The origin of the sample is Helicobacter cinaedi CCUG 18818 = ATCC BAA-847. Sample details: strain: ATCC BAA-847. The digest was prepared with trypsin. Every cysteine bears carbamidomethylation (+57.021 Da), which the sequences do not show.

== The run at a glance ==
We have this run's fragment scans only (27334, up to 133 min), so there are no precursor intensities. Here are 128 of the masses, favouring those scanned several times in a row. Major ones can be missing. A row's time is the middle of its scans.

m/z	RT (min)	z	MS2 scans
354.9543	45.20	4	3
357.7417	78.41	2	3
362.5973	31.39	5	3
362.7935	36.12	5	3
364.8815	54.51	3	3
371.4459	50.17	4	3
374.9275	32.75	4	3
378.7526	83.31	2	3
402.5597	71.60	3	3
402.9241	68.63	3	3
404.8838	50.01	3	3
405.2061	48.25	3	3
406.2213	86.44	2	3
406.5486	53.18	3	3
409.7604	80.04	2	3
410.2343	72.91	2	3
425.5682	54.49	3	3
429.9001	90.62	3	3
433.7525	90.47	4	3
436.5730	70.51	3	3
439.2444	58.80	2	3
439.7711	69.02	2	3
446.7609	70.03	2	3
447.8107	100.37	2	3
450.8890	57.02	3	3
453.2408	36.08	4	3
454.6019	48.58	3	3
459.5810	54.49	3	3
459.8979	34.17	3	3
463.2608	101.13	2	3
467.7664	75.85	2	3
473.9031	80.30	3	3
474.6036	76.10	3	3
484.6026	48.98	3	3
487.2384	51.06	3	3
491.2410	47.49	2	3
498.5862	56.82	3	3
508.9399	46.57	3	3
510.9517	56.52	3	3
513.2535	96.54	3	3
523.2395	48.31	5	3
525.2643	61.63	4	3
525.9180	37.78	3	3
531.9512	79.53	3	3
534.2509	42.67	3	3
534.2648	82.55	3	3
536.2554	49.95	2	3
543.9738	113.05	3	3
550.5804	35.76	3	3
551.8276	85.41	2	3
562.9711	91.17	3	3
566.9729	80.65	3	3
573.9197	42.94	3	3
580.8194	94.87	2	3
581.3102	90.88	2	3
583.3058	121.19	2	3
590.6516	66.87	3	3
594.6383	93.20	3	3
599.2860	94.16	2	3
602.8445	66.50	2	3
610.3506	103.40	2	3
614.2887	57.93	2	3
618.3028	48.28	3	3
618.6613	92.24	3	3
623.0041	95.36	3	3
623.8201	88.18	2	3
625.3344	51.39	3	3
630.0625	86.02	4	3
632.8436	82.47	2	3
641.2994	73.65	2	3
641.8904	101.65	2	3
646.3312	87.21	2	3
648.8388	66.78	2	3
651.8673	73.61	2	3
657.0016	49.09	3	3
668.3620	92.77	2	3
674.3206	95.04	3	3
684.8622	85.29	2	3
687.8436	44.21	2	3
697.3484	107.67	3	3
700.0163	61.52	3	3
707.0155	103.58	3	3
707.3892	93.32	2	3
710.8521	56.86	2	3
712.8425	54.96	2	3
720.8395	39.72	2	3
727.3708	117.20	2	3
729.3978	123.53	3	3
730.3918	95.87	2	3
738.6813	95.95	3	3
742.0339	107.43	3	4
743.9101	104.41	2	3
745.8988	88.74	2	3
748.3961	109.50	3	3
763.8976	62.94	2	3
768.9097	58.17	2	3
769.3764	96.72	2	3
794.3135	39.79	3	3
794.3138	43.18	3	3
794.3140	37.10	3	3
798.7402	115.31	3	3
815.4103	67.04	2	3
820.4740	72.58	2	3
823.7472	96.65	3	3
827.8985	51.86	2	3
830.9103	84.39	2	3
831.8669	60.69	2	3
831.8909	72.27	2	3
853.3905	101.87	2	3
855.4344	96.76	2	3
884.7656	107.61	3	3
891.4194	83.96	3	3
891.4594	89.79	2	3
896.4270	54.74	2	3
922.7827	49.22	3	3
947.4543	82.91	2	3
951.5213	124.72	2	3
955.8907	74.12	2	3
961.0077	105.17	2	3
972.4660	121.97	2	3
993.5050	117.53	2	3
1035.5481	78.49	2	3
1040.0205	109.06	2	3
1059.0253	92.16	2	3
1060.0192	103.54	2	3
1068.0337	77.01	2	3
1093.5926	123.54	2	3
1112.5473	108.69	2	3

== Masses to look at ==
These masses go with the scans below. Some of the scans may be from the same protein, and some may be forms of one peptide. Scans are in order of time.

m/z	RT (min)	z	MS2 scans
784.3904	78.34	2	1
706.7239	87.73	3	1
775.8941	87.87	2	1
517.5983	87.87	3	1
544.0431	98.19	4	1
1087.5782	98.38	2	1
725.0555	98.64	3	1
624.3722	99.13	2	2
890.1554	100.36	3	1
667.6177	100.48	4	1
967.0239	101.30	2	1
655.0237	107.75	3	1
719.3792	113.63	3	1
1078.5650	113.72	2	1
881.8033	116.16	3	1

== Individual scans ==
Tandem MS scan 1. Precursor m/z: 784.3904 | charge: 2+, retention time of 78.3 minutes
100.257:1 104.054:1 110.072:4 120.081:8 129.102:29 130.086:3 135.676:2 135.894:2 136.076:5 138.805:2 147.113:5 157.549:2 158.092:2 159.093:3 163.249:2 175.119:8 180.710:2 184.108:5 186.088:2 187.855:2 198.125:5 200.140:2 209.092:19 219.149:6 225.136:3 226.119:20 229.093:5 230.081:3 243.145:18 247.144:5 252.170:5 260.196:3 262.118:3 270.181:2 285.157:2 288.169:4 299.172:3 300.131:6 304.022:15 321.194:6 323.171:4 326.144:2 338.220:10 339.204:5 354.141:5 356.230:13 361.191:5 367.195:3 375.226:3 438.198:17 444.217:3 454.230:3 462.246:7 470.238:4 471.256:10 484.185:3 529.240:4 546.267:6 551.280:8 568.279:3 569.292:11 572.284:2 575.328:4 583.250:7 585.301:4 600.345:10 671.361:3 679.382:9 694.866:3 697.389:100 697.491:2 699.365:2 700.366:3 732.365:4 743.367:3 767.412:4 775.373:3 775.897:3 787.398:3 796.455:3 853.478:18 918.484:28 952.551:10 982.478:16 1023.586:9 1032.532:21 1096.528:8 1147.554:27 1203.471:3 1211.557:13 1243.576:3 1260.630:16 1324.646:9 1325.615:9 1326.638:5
Peak labels:
- 104.054: M immonium
- 136.076: Y immonium
- 158.092: y1-NH3
- 159.093: W immonium
- 175.119: y1
- 225.136: b2-H2O
- 226.119: b2-NH3
- 243.145: b2
- 338.220: b3-H2O
- 339.204: b3-NH3
- 356.230: b3
- 454.230: b4-NH3
- 462.246: y3
- 471.256: b4
- 568.279: b5-NH3
- 575.328: y4
- 585.301: b5
- 775.373: p-NH3²⁺
- 918.484: y7-CH4SO
- 982.478: y7
- 1032.532: y8-CH4SO
- 1096.528: y8
- 1147.554: y9-CH4SO
- 1211.557: y9
- 1324.646: y10
Likeliest peptide: NKLDNPYM(+15.99)LTWR selected as M+1, probability 0.99
Source protein: 3-octaprenyl-4-hydroxybenzoate decarboxylase (yigC, A0AAI8MNU3)

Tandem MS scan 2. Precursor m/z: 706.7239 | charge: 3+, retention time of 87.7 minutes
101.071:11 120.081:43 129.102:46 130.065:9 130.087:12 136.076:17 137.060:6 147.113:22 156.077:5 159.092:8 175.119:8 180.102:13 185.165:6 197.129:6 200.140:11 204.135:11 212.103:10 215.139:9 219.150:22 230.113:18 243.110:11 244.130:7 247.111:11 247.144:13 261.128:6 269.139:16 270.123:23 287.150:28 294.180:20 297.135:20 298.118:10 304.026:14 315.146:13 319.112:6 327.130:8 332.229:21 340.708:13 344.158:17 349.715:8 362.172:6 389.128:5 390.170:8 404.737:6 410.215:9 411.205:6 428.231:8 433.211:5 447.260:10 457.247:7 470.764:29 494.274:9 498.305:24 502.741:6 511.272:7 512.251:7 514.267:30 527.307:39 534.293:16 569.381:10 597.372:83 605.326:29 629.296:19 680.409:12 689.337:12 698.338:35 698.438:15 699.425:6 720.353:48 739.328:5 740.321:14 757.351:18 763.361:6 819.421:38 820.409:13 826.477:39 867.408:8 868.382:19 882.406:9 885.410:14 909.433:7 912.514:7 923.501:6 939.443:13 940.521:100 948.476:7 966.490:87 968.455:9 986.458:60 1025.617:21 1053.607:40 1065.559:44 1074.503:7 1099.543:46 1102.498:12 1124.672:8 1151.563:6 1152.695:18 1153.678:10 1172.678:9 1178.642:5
Peak labels:
- 101.071: Q immonium
- 120.081: F immonium
- 129.102: y1-H2O
- 130.087: y1-NH3
- 147.113: y1
- 204.135: y2
- 212.103: internal-TQ-H2O
- 219.150: internal-VF-CO
- 230.113: internal-TQ
- 243.110: internal-QN
- 244.130: internal-DK
- 247.144: internal-VF
- 332.229: y3
- 340.708: b6-H2O²⁺
- 344.158: internal-TQN
- 349.715: b6²⁺
- 362.172: internal-FVD
- 389.128: internal-DASD
- 404.737: b7-H2O²⁺
- 410.215: y8²⁺
- 433.211: internal-FVDA
- 447.260: y4
- 470.764: b8²⁺
- 498.305: b4
- 527.307: b9²⁺
- 534.293: y5
- 569.381: a5
- 597.372: b5
- 605.326: y6
- 680.409: b6-H2O
- 720.353: y7
- 819.421: y8
- 826.477: b7
- 923.501: b8-NH3
- 940.521: b8
- 948.476: y9-H2O
- 966.490: y9
- 1025.617: a9
- 1053.607: b9
- 1065.559: y10
- 1178.642: y11
Likeliest peptide: RDILVTQNLVFVDASDKGK, probability 0.99
Source protein: 3-octaprenyl-4-hydroxybenzoate decarboxylase (yigC, A0AAI8MNU3)

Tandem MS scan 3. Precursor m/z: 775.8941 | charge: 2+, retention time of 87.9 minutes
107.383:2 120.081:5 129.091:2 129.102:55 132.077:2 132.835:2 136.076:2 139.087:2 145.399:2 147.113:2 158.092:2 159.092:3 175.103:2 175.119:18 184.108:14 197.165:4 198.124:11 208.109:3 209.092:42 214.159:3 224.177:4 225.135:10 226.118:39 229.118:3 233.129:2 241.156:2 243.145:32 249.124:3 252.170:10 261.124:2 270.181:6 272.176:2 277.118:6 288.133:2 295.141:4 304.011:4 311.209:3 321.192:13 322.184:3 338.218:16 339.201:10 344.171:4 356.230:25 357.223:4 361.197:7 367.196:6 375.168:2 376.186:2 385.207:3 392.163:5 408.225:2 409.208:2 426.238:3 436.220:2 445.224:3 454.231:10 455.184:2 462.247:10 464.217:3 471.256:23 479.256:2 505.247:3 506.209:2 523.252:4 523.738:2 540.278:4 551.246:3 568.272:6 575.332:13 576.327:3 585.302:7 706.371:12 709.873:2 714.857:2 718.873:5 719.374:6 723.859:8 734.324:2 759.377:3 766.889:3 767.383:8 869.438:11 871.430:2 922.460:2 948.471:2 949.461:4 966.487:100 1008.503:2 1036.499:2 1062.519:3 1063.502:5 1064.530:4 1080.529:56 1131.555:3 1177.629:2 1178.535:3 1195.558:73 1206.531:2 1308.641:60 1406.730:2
Peak labels:
- 136.076: Y immonium
- 158.092: y1-NH3
- 159.092: W immonium
- 175.119: y1
- 225.135: b2-H2O
- 226.118: b2-NH3
- 229.118: internal-LD
- 233.129: internal-PY-CO
- 243.145: b2
- 261.124: internal-PY
- 288.133: internal-TW
- 338.218: b3-H2O
- 339.201: b3-NH3
- 344.171: y2-NH3
- 356.230: b3
- 361.197: y2
- 375.168: internal-NPY
- 392.163: internal-PYM
- 445.224: y3-NH3
- 454.231: b4-NH3
- 462.247: y3
- 471.256: b4
- 505.247: internal-PYML
- 506.209: internal-NPYM
- 568.272: b5-NH3
- 575.332: y4
- 585.302: b5
- 706.371: y5
- 709.873: y11-H2O²⁺
- 718.873: y11²⁺
- 719.374: y11²⁺+i
- 766.889: p-H2O²⁺
- 767.383: p-NH3²⁺
- 869.438: y6
- 948.471: y7-H2O
- 949.461: y7-NH3
- 966.487: y7
- 1062.519: y8-H2O
- 1063.502: y8-NH3
- 1080.529: y8
- 1178.535: y9-NH3
- 1195.558: y9
- 1308.641: y10
Likeliest peptide: NKLDNPYMLTWR, probability 0.99
Source protein: 3-octaprenyl-4-hydroxybenzoate decarboxylase (yigC, A0AAI8MNU3)

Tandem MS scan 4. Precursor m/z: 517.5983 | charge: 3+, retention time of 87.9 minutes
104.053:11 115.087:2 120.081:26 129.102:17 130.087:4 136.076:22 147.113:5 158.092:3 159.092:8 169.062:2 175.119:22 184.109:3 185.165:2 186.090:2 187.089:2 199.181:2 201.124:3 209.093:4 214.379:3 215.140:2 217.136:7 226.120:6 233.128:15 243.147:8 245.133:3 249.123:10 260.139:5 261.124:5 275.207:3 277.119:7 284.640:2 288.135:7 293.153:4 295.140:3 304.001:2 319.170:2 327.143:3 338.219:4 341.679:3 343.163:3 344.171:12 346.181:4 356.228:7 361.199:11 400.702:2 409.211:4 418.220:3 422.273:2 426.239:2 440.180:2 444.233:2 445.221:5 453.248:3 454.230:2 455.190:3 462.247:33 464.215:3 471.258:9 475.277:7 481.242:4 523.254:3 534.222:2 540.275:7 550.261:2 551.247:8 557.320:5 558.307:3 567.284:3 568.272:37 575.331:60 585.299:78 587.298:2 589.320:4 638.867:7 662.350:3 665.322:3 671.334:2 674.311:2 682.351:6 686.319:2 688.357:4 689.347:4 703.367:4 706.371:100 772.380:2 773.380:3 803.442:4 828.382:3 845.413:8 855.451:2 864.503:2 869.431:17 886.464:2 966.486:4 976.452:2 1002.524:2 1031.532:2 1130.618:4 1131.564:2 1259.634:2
The same neutral mass as scan 3, in a different charge state and at about the same time. Recurring here: scan 3's b5, y1, y2, y3, y4, y5, y6 and y7.
Peak labels:
- 104.053: M immonium
- 136.076: Y immonium
- 158.092: y1-NH3
- 159.092: W immonium
- 175.119: y1
- 215.140: internal-LT
- 217.136: internal-ML-CO
- 226.120: b2-NH3
- 233.128: internal-PY-CO
- 243.147: b2
- 245.133: internal-ML
- 260.139: internal-TW-CO
- 261.124: internal-PY
- 284.640: b5-NH3²⁺
- 288.135: internal-TW
- 293.153: b5²⁺
- 338.219: b3-H2O
- 341.679: b6²⁺
- 343.163: internal-LDN
- 344.171: y2-NH3
- 346.181: internal-MLT
- 356.228: b3
- 361.199: y2
- 444.233: y3-H2O
- 445.221: y3-NH3
- 453.248: b4-H2O
- 454.230: b4-NH3
- 462.247: y3
- 471.258: b4
- 557.320: y4-H2O
- 558.307: y4-NH3
- 567.284: b5-H2O
- 568.272: b5-NH3
- 575.331: y4
- 585.299: b5
- 665.322: b6-NH3
- 682.351: b6
- 688.357: y5-H2O
- 689.347: y5-NH3
- 706.371: y5
- 828.382: b7-NH3
- 845.413: b7
- 869.431: y6
- 966.486: y7
- 976.452: b8
Likeliest peptide: NKLDNPYMLTWR, probability 0.98
Source protein: 3-octaprenyl-4-hydroxybenzoate decarboxylase (yigC, A0AAI8MNU3)

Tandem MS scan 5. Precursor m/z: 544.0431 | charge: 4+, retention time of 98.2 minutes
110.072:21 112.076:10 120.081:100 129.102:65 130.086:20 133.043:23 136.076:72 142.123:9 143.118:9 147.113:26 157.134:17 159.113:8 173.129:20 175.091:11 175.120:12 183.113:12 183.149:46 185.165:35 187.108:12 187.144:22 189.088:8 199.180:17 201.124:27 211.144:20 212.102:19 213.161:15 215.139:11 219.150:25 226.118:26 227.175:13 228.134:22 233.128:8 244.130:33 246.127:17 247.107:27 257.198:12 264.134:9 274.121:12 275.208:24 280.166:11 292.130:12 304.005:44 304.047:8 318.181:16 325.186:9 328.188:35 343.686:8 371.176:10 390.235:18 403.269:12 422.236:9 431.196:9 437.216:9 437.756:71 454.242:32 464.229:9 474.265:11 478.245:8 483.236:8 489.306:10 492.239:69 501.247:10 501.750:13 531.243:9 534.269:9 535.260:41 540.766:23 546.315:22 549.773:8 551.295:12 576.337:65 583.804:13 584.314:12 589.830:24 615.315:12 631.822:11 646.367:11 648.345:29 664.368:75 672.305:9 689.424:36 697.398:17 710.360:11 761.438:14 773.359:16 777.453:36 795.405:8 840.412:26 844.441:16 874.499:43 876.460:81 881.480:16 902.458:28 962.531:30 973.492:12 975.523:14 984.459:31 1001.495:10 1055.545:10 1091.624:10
Peak labels:
- 110.072: H immonium
- 120.081: F immonium
- 129.102: y1-H2O
- 130.086: y1-NH3
- 133.043: C(cam) immonium
- 136.076: Y immonium
- 147.113: y1
- 187.108: y3-NH3²⁺
- 257.198: y2-H2O
- 264.134: a2
- 274.121: b2-H2O
- 275.208: y2
- 292.130: b2
- 325.186: internal-NPI
- 371.176: internal-PIC
- 390.235: y3
- 489.306: y4
- 492.239: b8-H2O²⁺
- 501.247: b8²⁺
- 501.750: b8²⁺+i
- 534.269: b4-H2O
- 535.260: b4-NH3
- 540.766: b9-H2O²⁺
- 549.773: b9²⁺
- 576.337: y5
- 689.424: y6
- 773.359: b6-NH3
- 962.531: y8
- 973.492: a8
- 984.459: b8-NH3
- 1001.495: b8
Likeliest peptide: QYFIHTPNPICIISVDKK, probability 0.99
Source protein: 3-octaprenyl-4-hydroxybenzoate decarboxylase (yigC, A0AAI8MNU3)

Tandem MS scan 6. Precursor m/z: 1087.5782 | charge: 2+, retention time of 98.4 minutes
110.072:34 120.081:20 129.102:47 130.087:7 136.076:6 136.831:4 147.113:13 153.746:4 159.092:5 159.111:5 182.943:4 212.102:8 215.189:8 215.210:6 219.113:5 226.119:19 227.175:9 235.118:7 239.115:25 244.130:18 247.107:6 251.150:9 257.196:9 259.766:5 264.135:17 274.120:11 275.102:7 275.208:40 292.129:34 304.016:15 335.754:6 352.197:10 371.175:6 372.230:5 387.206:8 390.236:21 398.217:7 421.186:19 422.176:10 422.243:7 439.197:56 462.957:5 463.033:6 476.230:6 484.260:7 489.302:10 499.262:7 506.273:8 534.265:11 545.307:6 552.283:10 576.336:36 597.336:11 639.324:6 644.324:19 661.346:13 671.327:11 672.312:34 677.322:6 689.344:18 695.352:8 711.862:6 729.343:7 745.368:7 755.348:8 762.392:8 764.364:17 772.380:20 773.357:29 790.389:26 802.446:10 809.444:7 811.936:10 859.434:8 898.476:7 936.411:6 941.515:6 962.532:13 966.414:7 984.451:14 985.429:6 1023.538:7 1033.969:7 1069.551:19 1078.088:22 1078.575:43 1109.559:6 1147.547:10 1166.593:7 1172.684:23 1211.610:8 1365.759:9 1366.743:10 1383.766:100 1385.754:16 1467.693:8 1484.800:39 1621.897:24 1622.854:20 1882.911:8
Peak labels:
- 110.072: H immonium
- 120.081: F immonium
- 129.102: y1-H2O
- 130.087: y1-NH3
- 136.076: Y immonium
- 147.113: y1
- 212.102: internal-PN
- 227.175: internal-II
- 239.115: internal-HT
- 244.130: internal-DK
- 251.150: internal-IH
- 257.196: y2-H2O
- 264.135: a2
- 274.120: b2-H2O
- 275.102: b2-NH3
- 275.208: y2
- 292.129: b2
- 352.197: internal-IHT
- 371.175: internal-PIC
- 372.230: y3-H2O
- 387.206: internal-ICI
- 390.236: y3
- 398.217: internal-FIH
- 421.186: b3-H2O
- 422.176: b3-NH3
- 422.243: internal-PNPI
- 439.197: b3
- 484.260: internal-PICI
- 489.302: y4
- 534.265: b4-H2O
- 552.283: b4
- 576.336: y5
- 661.346: a5
- 671.327: b5-H2O
- 672.312: b5-NH3
- 677.322: b11-H2O²⁺
- 689.344: b5
- 695.352: internal-PNPICI
- 762.392: a6
- 772.380: b6-H2O
- 773.357: b6-NH3
- 790.389: b6
- 941.515: y16²⁺
- 962.532: y8
- 984.451: b8-NH3
- 1078.575: p-NH3²⁺
- 1172.684: y10
- 1211.610: b10
- 1365.759: y12-H2O
- 1366.743: y12-NH3
- 1383.766: y12
- 1467.693: b12-NH3
- 1484.800: y13
Likeliest peptide: QYFIHTPNPICIISVDKK selected as M+1, probability 0.99
Source protein: 3-octaprenyl-4-hydroxybenzoate decarboxylase (yigC, A0AAI8MNU3)

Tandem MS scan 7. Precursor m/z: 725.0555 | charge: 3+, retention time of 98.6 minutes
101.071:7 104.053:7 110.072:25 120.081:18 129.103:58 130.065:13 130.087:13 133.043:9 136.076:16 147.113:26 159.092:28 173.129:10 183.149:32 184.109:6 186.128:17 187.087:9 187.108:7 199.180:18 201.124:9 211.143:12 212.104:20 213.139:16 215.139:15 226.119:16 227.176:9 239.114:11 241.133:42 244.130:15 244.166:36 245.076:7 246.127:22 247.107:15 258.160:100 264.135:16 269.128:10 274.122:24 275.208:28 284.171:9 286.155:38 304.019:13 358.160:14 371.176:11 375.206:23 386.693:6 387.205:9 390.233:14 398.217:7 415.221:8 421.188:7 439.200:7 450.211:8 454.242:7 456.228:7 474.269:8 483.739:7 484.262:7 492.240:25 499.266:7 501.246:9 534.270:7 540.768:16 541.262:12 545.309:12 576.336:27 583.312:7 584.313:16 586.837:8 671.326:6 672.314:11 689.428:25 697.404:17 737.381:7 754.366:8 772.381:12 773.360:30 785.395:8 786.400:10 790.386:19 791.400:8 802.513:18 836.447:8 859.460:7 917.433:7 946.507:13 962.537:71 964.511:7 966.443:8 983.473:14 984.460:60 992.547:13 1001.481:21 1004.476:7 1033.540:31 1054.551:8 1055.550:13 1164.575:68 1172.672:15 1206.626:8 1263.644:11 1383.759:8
The same neutral mass as scan 5, at another charge and at about the same time. The peaks in common include that scan's b8, b8²⁺, y1, y2, y3, y5, y6 and y8.
Peak labels:
- 101.071: a1
- 110.072: H immonium
- 120.081: F immonium
- 129.103: y1-H2O
- 130.087: y1-NH3
- 133.043: C(cam) immonium
- 136.076: Y immonium
- 147.113: y1
- 187.108: y3-NH3²⁺
- 264.135: a2
- 274.122: b2-H2O
- 275.208: y2
- 371.176: internal-PIC
- 386.693: b6-H2O²⁺
- 387.205: internal-ICI
- 390.233: y3
- 398.217: internal-FIH
- 415.221: internal-ISVD
- 421.188: b3-H2O
- 439.200: b3
- 450.211: internal-HTPN
- 484.262: internal-PICI
- 492.240: b8-H2O²⁺
- 499.266: internal-FIHT
- 501.246: b8²⁺
- 534.270: b4-H2O
- 540.768: b9-H2O²⁺
- 541.262: b9-NH3²⁺
- 576.336: y5
- 586.837: y10²⁺
- 671.326: b5-H2O
- 672.314: b5-NH3
- 689.428: y6
- 772.381: b6-H2O
- 773.360: b6-NH3
- 790.386: b6
- 802.513: y7
- 859.460: y15-NH3²⁺
- 962.537: y8
- 983.473: b8-H2O
- 984.460: b8-NH3
- 1001.481: b8
- 1172.672: y10
- 1383.759: y12
Likeliest peptide: QYFIHTPNPICIISVDKK, probability 0.99
Source protein: 3-octaprenyl-4-hydroxybenzoate decarboxylase (yigC, A0AAI8MNU3)
Likely interfering peptide: LEDVGVVSQDFIK/2 at m/z 724.89, with b3 358.160, y6 737.381, y7 836.447, y9 992.547

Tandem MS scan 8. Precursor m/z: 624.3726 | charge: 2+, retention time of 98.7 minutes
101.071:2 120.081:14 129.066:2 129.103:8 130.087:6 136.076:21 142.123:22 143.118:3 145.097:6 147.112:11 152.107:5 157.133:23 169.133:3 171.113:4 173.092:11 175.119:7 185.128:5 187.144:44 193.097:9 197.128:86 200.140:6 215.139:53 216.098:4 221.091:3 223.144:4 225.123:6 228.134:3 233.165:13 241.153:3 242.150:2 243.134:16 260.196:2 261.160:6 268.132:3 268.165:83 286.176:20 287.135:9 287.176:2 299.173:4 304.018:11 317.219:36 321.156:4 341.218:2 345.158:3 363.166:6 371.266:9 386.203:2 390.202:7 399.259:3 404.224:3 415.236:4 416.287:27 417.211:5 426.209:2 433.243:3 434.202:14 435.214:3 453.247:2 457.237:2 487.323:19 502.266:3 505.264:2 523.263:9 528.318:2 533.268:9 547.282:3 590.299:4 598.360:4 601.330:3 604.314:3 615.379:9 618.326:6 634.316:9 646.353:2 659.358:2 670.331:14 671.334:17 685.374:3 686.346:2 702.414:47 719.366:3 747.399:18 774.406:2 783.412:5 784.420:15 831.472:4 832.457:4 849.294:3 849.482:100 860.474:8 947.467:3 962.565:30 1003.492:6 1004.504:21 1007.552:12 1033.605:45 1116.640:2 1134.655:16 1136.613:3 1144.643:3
Peak labels:
- 101.071: Q immonium
- 120.081: F immonium
- 129.103: y1-H2O
- 130.087: y1-NH3
- 143.118: internal-AV-CO
- 145.097: internal-TA-CO
- 147.112: y1
- 157.133: internal-AI-CO
- 171.113: internal-AV
- 173.092: internal-TA
- 185.128: internal-AI
- 187.144: a2
- 197.128: b2-H2O
- 215.139: b2
- 216.098: internal-SQ
- 228.134: internal-AVG
- 233.165: internal-IF-CO
- 260.196: y2
- 261.160: internal-IF
- 268.165: b3-H2O
- 286.176: b3
- 287.135: internal-SQA
- 299.173: internal-QAV
- 317.219: y3
- 341.218: internal-AVGL
- 345.158: internal-FSQ-H2O
- 363.166: internal-FSQ
- 371.266: a4
- 386.203: internal-SQAV
- 399.259: b4
- 416.287: y4
- 433.243: internal-TAIF
- 434.202: internal-FSQA
- 487.323: y5
- 528.318: b5-H2O
- 598.360: y6-NH3
- 615.379: y6
- 702.414: y7
- 831.472: y8-H2O
- 832.457: b8
- 849.482: y8
- 962.565: y9
- 1033.605: y10
- 1116.640: y11-H2O
- 1134.655: y11
Likeliest peptide: ITAIFSQAVGLK, probability 0.99
Source protein: 3-octaprenyl-4-hydroxybenzoate decarboxylase (yigC, A0AAI8MNU3)
Likely interfering peptide: IEFILTEAASR/2 at m/z 625.34, with y1 175.119, b2 243.134, b3 390.202, y4 404.224, y5 533.268, y6 634.316, y7 747.399, y9 1007.552

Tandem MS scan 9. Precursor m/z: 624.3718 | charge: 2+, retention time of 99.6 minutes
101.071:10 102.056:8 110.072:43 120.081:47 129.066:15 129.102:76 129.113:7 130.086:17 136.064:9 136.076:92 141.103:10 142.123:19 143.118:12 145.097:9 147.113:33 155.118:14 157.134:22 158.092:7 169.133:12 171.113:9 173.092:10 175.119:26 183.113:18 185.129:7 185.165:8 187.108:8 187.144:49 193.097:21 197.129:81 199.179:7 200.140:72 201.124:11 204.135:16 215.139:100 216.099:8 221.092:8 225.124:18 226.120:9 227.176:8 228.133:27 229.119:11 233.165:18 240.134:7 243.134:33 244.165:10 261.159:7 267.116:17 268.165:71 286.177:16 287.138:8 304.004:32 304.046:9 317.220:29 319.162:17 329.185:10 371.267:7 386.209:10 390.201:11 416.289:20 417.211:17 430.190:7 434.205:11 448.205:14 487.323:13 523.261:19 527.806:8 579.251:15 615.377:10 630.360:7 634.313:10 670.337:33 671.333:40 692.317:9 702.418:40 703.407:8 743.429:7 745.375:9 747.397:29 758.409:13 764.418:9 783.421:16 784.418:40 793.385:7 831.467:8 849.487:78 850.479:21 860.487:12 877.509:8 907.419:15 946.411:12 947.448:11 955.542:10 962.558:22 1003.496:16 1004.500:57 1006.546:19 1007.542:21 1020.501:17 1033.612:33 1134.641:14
Same precursor as scan 8. Shared peaks include scan 8's y4, y5, y6, y7, y8, y9, y10 and y11.
Peak labels:
- 101.071: Q immonium
- 120.081: F immonium
- 129.102: y1-H2O
- 130.086: y1-NH3
- 147.113: y1
- 187.144: a2
- 197.129: b2-H2O
- 215.139: b2
- 228.133: internal-AVG
- 268.165: b3-H2O
- 286.177: b3
- 287.138: internal-SQA
- 317.220: y3
- 416.289: y4
- 434.205: internal-FSQA
- 487.323: y5
- 615.377: y6
- 702.418: y7
- 831.467: y8-H2O
- 849.487: y8
- 962.558: y9
- 1033.612: y10
- 1134.641: y11
Likeliest peptide: ITAIFSQAVGLK, probability 0.98
Source protein: 3-octaprenyl-4-hydroxybenzoate decarboxylase (yigC, A0AAI8MNU3)

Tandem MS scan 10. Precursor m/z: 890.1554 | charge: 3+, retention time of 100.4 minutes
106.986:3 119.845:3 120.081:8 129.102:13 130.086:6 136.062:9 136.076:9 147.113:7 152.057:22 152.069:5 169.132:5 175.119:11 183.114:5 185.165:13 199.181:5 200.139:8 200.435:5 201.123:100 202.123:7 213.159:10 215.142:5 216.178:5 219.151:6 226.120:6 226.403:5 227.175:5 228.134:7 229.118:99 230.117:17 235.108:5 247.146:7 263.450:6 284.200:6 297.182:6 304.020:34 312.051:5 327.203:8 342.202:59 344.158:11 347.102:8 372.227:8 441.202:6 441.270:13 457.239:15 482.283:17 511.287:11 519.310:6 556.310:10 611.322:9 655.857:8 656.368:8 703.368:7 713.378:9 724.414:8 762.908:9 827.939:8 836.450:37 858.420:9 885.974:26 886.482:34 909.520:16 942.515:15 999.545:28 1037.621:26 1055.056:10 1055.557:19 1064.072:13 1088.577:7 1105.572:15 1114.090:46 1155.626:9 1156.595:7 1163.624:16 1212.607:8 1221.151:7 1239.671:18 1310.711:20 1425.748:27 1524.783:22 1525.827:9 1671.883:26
Peak labels:
- 120.081: F immonium
- 175.119: y1
- 185.165: internal-LV-CO
- 199.181: internal-IL-CO
- 200.139: internal-NL-CO
- 201.123: a2
- 213.159: internal-LV
- 219.151: internal-VF-CO
- 227.175: internal-IL
- 228.134: internal-NL
- 229.118: b2
- 247.146: internal-VF
- 327.203: internal-NLV
- 342.202: b3
- 344.158: internal-TQN
- 441.270: b4
- 457.239: internal-TQNL
- 482.283: y4
- 519.310: y9²⁺
- 611.322: y5
- 655.857: y12²⁺
- 713.378: y13²⁺
- 724.414: y6
- 762.908: y14²⁺
- 827.939: y15-NH3²⁺
- 836.450: y15²⁺
- 885.974: y16²⁺
- 886.482: y16²⁺+i
- 909.520: y8
- 942.515: y17²⁺
- 999.545: y18²⁺
- 1037.621: y9
- 1055.056: y19-NH3²⁺
- 1055.557: y19-NH3²⁺+i
- 1105.572: y20-NH3²⁺
- 1114.090: y20²⁺
- 1163.624: y21²⁺
- 1239.671: y11
- 1310.711: y12
- 1425.748: y13
- 1524.783: y14
- 1671.883: y15
Likeliest peptide: DILVTQNLVFVDASDKGKLEGHLR selected as M+1, probability 0.99
Source protein: 3-octaprenyl-4-hydroxybenzoate decarboxylase (yigC, A0AAI8MNU3)

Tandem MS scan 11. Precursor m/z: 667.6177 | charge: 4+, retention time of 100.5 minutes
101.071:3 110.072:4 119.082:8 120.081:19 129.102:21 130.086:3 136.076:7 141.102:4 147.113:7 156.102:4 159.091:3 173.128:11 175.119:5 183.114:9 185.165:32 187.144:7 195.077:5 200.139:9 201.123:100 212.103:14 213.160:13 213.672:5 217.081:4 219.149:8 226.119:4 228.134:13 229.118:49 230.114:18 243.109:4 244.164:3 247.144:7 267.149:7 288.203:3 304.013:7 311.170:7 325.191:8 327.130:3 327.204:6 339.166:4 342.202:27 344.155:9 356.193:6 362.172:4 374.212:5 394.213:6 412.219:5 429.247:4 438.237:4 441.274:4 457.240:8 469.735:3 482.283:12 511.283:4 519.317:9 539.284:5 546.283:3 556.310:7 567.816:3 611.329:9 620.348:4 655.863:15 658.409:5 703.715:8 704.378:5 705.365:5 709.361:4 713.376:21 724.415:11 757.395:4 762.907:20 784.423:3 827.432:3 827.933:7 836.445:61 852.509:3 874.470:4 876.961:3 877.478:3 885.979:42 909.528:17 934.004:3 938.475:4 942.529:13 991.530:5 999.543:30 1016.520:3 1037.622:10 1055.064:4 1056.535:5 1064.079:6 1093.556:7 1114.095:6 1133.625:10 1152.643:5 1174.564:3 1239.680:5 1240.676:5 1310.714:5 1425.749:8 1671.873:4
Peak labels:
- 101.071: Q immonium
- 110.072: H immonium
- 120.081: F immonium
- 175.119: y1
- 185.165: internal-LV-CO
- 200.139: internal-NL-CO
- 201.123: a2
- 212.103: internal-TQ-H2O
- 213.160: internal-LV
- 219.149: internal-VF-CO
- 228.134: internal-NL
- 229.118: b2
- 230.114: internal-TQ
- 243.109: internal-QN
- 247.144: internal-VF
- 288.203: y2
- 327.204: internal-NLV
- 342.202: b3
- 344.155: internal-TQN
- 356.193: internal-QNL
- 362.172: internal-FVD
- 429.247: internal-DKGK
- 441.274: b4
- 457.240: internal-TQNL
- 482.283: y4
- 519.317: y9²⁺
- 567.816: y10-H2O²⁺
- 611.329: y5
- 620.348: y11²⁺
- 655.863: y12²⁺
- 704.378: y13-H2O²⁺
- 713.376: y13²⁺
- 724.415: y6
- 762.907: y14²⁺
- 784.423: b7
- 827.432: y15-H2O²⁺
- 827.933: y15-NH3²⁺
- 836.445: y15²⁺
- 852.509: y7
- 876.961: y16-H2O²⁺
- 877.478: y16-NH3²⁺
- 885.979: y16²⁺
- 909.528: y8
- 934.004: y17-NH3²⁺
- 942.529: y17²⁺
- 999.543: y18²⁺
- 1037.622: y9
- 1055.064: y19-NH3²⁺
- 1114.095: y20²⁺
- 1152.643: y10
- 1239.680: y11
- 1240.676: y11+i
- 1310.714: y12
- 1425.749: y13
- 1671.873: y15
Likeliest peptide: DILVTQNLVFVDASDKGKLEGHLR, probability 0.99
Source protein: 3-octaprenyl-4-hydroxybenzoate decarboxylase (yigC, A0AAI8MNU3)

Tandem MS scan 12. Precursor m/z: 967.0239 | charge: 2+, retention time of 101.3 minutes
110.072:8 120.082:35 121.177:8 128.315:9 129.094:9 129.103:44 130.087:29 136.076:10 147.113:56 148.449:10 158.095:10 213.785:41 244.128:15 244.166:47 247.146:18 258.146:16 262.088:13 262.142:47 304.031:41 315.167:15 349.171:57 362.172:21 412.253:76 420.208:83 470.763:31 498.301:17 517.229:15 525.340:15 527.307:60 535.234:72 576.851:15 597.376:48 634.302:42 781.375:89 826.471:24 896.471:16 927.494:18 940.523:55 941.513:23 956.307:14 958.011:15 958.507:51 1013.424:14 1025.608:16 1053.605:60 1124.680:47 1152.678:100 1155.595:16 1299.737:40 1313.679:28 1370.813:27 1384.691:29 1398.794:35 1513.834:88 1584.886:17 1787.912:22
Against scan 2, this peptide measures about 185.12 Da lighter. The peaks in common include scan 2's b4, b5, b7, b8, b8²⁺, b9, b9²⁺ and y1. Moved by the same mass: that scan's y4 to 262.142 (y2 here), y5 to 349.171 (y3 here), y6 to 420.208 (y4 here), y7 to 535.234 (y5 here), y8 to 634.302 (y6 here).
Peak labels:
- 120.082: F immonium
- 129.103: y1-H2O
- 130.087: y1-NH3
- 147.113: y1
- 244.128: y2-H2O
- 247.146: internal-VF
- 262.142: y2
- 349.171: y3
- 362.172: internal-FVD
- 420.208: y4
- 470.763: b8²⁺
- 498.301: b4
- 517.229: y5-H2O
- 527.307: b9²⁺
- 535.234: y5
- 576.851: b10²⁺
- 597.376: b5
- 634.302: y6
- 781.375: y7
- 826.471: b7
- 940.523: b8
- 958.011: p-H2O²⁺
- 958.507: p-NH3²⁺
- 1025.608: a9
- 1053.605: b9
- 1124.680: a10
- 1152.678: b10
- 1299.737: b11
- 1370.813: a12
- 1398.794: b12
- 1513.834: b13
- 1584.886: b14
Likeliest peptide: RDILVTQNLVFVDASDK, probability 0.99
Source protein: 3-octaprenyl-4-hydroxybenzoate decarboxylase (yigC, A0AAI8MNU3)

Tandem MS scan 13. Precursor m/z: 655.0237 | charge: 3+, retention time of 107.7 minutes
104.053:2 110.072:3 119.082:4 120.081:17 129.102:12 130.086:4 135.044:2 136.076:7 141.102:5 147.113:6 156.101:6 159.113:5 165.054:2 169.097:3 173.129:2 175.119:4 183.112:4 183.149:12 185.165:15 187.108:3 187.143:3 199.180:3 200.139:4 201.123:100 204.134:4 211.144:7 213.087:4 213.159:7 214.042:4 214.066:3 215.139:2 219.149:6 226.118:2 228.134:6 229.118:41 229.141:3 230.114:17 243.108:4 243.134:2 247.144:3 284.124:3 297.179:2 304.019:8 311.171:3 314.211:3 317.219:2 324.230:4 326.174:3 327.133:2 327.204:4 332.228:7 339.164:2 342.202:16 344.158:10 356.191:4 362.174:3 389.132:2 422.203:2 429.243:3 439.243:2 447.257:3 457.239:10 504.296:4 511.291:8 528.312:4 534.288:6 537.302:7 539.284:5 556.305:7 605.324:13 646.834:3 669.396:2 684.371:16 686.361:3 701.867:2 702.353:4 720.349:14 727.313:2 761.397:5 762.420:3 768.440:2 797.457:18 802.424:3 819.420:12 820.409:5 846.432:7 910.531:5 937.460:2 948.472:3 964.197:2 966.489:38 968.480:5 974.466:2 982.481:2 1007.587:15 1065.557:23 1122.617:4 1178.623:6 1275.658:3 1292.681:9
Peak labels:
- 120.081: F immonium
- 129.102: y1-H2O
- 130.086: y1-NH3
- 147.113: y1
- 185.165: internal-LV-CO
- 187.108: y2-NH3
- 200.139: internal-NL-CO
- 201.123: a2
- 204.134: y2
- 213.159: internal-LV
- 219.149: internal-VF-CO
- 228.134: internal-NL
- 229.118: b2
- 230.114: internal-TQ
- 243.108: internal-QN
- 247.144: internal-VF
- 314.211: a3
- 327.204: internal-NLV
- 332.228: y3
- 342.202: b3
- 344.158: internal-TQN
- 356.191: internal-QNL
- 389.132: internal-DASD
- 429.243: y4-H2O
- 447.257: y4
- 457.239: internal-TQNL
- 534.288: y5
- 605.324: y6
- 701.867: y13-H2O²⁺
- 720.349: y7
- 761.397: y14²⁺
- 802.424: y15-NH3²⁺
- 819.420: y8
- 948.472: y9-H2O
- 966.489: y9
- 1065.557: y10
- 1275.658: y12-NH3
- 1292.681: y12
Likeliest peptide: DILVTQNLVFVDASDKGK selected as M+1, probability 0.99
Source protein: 3-octaprenyl-4-hydroxybenzoate decarboxylase (yigC, A0AAI8MNU3)

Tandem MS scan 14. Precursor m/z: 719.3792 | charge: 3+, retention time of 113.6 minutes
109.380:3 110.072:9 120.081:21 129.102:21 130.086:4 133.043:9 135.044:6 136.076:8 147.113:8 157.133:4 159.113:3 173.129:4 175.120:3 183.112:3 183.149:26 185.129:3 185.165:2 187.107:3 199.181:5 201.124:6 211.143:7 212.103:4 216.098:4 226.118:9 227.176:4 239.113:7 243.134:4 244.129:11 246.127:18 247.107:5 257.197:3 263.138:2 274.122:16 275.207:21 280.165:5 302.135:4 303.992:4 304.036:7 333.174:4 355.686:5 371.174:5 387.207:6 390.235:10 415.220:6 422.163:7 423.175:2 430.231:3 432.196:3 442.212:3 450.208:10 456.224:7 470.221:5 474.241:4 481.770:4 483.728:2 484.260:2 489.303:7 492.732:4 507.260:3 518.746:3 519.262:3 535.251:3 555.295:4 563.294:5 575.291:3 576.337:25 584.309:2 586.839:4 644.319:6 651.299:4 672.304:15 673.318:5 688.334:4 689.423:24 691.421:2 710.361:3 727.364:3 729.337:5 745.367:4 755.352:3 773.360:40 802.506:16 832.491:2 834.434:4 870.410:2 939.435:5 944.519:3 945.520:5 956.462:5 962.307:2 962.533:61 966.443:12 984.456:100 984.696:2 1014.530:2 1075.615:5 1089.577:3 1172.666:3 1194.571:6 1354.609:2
Relative to scan 5, this peptide measures about 17.03 Da lighter. The peaks in common include that scan's y1, y2, y3, y4, y5, y6 and y8. Moved by the same mass, divided by the ion's charge: that scan's b8 to 984.456, b8²⁺ to 492.732.
Peak labels:
- 110.072: H immonium
- 120.081: F immonium
- 129.102: y1-H2O
- 130.086: y1-NH3
- 133.043: C(cam) immonium
- 136.076: Y immonium
- 147.113: y1
- 173.129: internal-IS-CO
- 183.112: internal-IS-H2O
- 183.149: internal-PI-CO
- 187.107: y3-NH3²⁺
- 199.181: internal-II-CO
- 201.124: internal-IS
- 211.143: internal-PI
- 212.103: internal-PN
- 227.176: internal-II
- 239.113: internal-HT
- 244.129: internal-DK
- 246.127: internal-IC-CO
- 247.107: a2
- 257.197: y2-H2O
- 274.122: internal-IC
- 275.207: y2
- 302.135: internal-SVD
- 371.174: internal-PIC
- 387.207: internal-ICI
- 390.235: y3
- 415.220: internal-ISVD
- 422.163: b3
- 430.231: internal-SVDK
- 450.208: internal-HTPN
- 474.241: internal-CIIS
- 481.770: y8²⁺
- 483.728: b8-H2O²⁺
- 484.260: internal-PICI
- 489.303: y4
- 492.732: b8²⁺
- 507.260: a4
- 535.251: b4
- 576.337: y5
- 586.839: y10²⁺
- 644.319: a5
- 672.304: b5
- 689.423: y6
- 745.367: a6
- 755.352: b6-H2O
- 773.360: b6
- 802.506: y7
- 870.410: b7
- 944.519: y8-H2O
- 945.520: y8-NH3
- 956.462: a8
- 962.533: y8
- 966.443: b8-H2O
- 984.456: b8
- 1014.530: y17-NH3²⁺
- 1075.615: y9
- 1172.666: y10
- 1194.571: b10
- 1354.609: b11
Likeliest peptide: (-17.03)-QYFIHTPNPICIISVDKK, probability 0.99
Source protein: 3-octaprenyl-4-hydroxybenzoate decarboxylase (yigC, A0AAI8MNU3)

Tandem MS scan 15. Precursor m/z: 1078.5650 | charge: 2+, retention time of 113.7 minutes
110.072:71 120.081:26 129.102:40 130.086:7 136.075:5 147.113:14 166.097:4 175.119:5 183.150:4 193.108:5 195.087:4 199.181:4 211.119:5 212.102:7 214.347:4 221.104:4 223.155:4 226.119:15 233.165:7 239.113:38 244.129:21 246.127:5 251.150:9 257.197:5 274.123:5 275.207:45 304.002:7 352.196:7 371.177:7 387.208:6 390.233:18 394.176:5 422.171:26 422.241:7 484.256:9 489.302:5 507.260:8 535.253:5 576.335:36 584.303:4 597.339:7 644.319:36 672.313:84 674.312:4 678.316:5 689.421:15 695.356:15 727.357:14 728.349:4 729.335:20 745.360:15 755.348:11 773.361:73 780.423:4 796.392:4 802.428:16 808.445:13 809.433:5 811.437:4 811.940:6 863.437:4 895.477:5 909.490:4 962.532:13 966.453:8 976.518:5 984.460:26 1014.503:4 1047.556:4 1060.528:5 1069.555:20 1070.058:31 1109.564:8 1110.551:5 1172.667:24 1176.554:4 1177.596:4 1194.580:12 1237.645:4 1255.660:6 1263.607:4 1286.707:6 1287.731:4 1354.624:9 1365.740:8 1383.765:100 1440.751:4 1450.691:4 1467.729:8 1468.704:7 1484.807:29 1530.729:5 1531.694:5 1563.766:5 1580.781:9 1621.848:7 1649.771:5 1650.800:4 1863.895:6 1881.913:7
The same neutral mass as scan 14, in a different charge state and at about the same time. Shared peaks include scan 14's y1, y2, y3, y4, y5, y6, y8 and y10.
Peak labels:
- 110.072: H immonium
- 120.081: F immonium
- 129.102: y1-H2O
- 130.086: y1-NH3
- 136.075: Y immonium
- 147.113: y1
- 211.119: internal-HT-CO
- 212.102: internal-PN
- 221.104: internal-HT-H2O
- 223.155: internal-IH-CO
- 239.113: internal-HT
- 244.129: internal-DK
- 246.127: internal-IC-CO
- 251.150: internal-IH
- 257.197: y2-H2O
- 274.123: internal-IC
- 275.207: y2
- 352.196: internal-IHT
- 371.177: internal-PIC
- 390.233: y3
- 394.176: a3
- 422.171: b3
- 422.241: internal-PNPI
- 484.256: internal-PICI
- 489.302: y4
- 507.260: a4
- 535.253: b4
- 576.335: y5
- 597.339: internal-PICII
- 644.319: a5
- 672.313: b5
- 689.421: y6
- 695.356: internal-PNPICI
- 745.360: a6
- 755.348: b6-H2O
- 773.361: b6
- 802.428: y14-H2O²⁺
- 811.437: y14²⁺
- 811.940: y14²⁺+i
- 962.532: y8
- 966.453: b8-H2O
- 984.460: b8
- 1069.555: p-H2O²⁺
- 1070.058: p-NH3²⁺
- 1172.667: y10
- 1194.580: b10
- 1286.707: y11
- 1354.624: b11
- 1365.740: y12-H2O
- 1383.765: y12
- 1450.691: b12-NH3
- 1484.807: y13
- 1563.766: b13-NH3
- 1580.781: b13
- 1650.800: b14-NH3
- 1863.895: b16-H2O
- 1881.913: b16
Likeliest peptide: (-17.03)-QYFIHTPNPICIISVDKK, probability 0.99
Source protein: 3-octaprenyl-4-hydroxybenzoate decarboxylase (yigC, A0AAI8MNU3)

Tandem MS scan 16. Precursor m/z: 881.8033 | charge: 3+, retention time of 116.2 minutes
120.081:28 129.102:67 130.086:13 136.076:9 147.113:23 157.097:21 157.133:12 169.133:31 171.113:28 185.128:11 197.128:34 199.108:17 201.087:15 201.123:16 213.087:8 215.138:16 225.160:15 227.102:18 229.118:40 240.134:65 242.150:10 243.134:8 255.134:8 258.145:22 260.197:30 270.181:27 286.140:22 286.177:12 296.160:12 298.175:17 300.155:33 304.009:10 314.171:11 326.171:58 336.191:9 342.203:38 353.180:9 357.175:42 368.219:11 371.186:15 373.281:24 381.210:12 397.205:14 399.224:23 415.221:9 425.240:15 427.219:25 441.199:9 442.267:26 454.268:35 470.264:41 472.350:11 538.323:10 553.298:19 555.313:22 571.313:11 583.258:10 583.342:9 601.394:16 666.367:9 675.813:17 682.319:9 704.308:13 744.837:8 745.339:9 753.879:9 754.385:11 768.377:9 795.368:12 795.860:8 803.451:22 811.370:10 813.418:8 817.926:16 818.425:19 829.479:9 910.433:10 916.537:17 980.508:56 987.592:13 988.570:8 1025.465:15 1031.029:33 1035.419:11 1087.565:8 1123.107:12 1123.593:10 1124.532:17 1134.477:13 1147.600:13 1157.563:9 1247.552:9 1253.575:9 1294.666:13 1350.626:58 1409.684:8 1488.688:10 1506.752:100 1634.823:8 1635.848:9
Peak labels:
- 120.081: F immonium
- 129.102: y1-H2O
- 130.086: y1-NH3
- 147.113: y1
- 171.113: b2
- 260.197: y2
- 270.181: b3
- 286.140: internal-GVE
- 286.177: internal-AIT
- 296.160: internal-EAI-H2O
- 298.175: internal-TPV
- 300.155: internal-VEA
- 314.171: internal-EAI
- 326.171: internal-PVE
- 357.175: internal-GVEA
- 373.281: y3
- 381.210: b4-H2O
- 399.224: b4
- 415.221: internal-EAIT
- 427.219: internal-TPVE
- 442.267: a5
- 454.268: internal-PVEK
- 470.264: b5
- 472.350: y4
- 583.342: b6
- 601.394: y5
- 666.367: b13-H2O²⁺
- 704.308: internal-PDFCAL
- 753.879: y13²⁺
- 754.385: y13²⁺+i
- 803.451: y7
- 817.926: y14²⁺
- 818.425: y14²⁺+i
- 916.537: y8
- 980.508: y17²⁺
- 1031.029: y18²⁺
- 1087.565: y19²⁺
- 1147.600: y10
- 1294.666: y11
- 1409.684: y12
- 1506.752: y13
Likeliest peptide: LGVEAITPVEKPDFCALSDEVLLK, probability 0.99
Source protein: 3-octaprenyl-4-hydroxybenzoate decarboxylase (yigC, A0AAI8MNU3)
Likely interfering peptide: LDLAPEVDVEVMSMSK/2 at m/z 881.93, with b2 229.118, b3 342.203, y5 583.258, y7 811.370, y8 910.433, y9 1025.465, y10 1124.532, y11 1253.575, y12 1350.626

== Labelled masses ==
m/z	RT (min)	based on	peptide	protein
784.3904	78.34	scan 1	NKLDNPYM(+15.99)LTWR selected as M+1	yigC
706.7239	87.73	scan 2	RDILVTQNLVFVDASDKGK	yigC
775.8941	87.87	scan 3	NKLDNPYMLTWR	yigC
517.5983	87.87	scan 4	NKLDNPYMLTWR	yigC
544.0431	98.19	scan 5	QYFIHTPNPICIISVDKK	yigC
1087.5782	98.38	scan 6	QYFIHTPNPICIISVDKK selected as M+1	yigC
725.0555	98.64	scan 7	QYFIHTPNPICIISVDKK	yigC
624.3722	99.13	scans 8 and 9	ITAIFSQAVGLK	yigC
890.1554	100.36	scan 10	DILVTQNLVFVDASDKGKLEGHLR selected as M+1	yigC
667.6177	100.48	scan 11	DILVTQNLVFVDASDKGKLEGHLR	yigC
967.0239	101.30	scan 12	RDILVTQNLVFVDASDK	yigC
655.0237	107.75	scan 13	DILVTQNLVFVDASDKGK selected as M+1	yigC
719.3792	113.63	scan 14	(-17.03)-QYFIHTPNPICIISVDKK	yigC
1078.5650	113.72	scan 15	(-17.03)-QYFIHTPNPICIISVDKK	yigC
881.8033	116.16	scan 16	LGVEAITPVEKPDFCALSDEVLLK	yigC

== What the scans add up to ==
- Scans 1, 2, 3, 4, 5, 6, 7, 8, 9, 10, 11, 12, 13, 14, 15 and 16: 8 peptides of 3-octaprenyl-4-hydroxybenzoate decarboxylase (yigC, A0AAI8MNU3). These scans cover residues 446-469, 471-500, 532-543 and 552-576 of its 613 residues.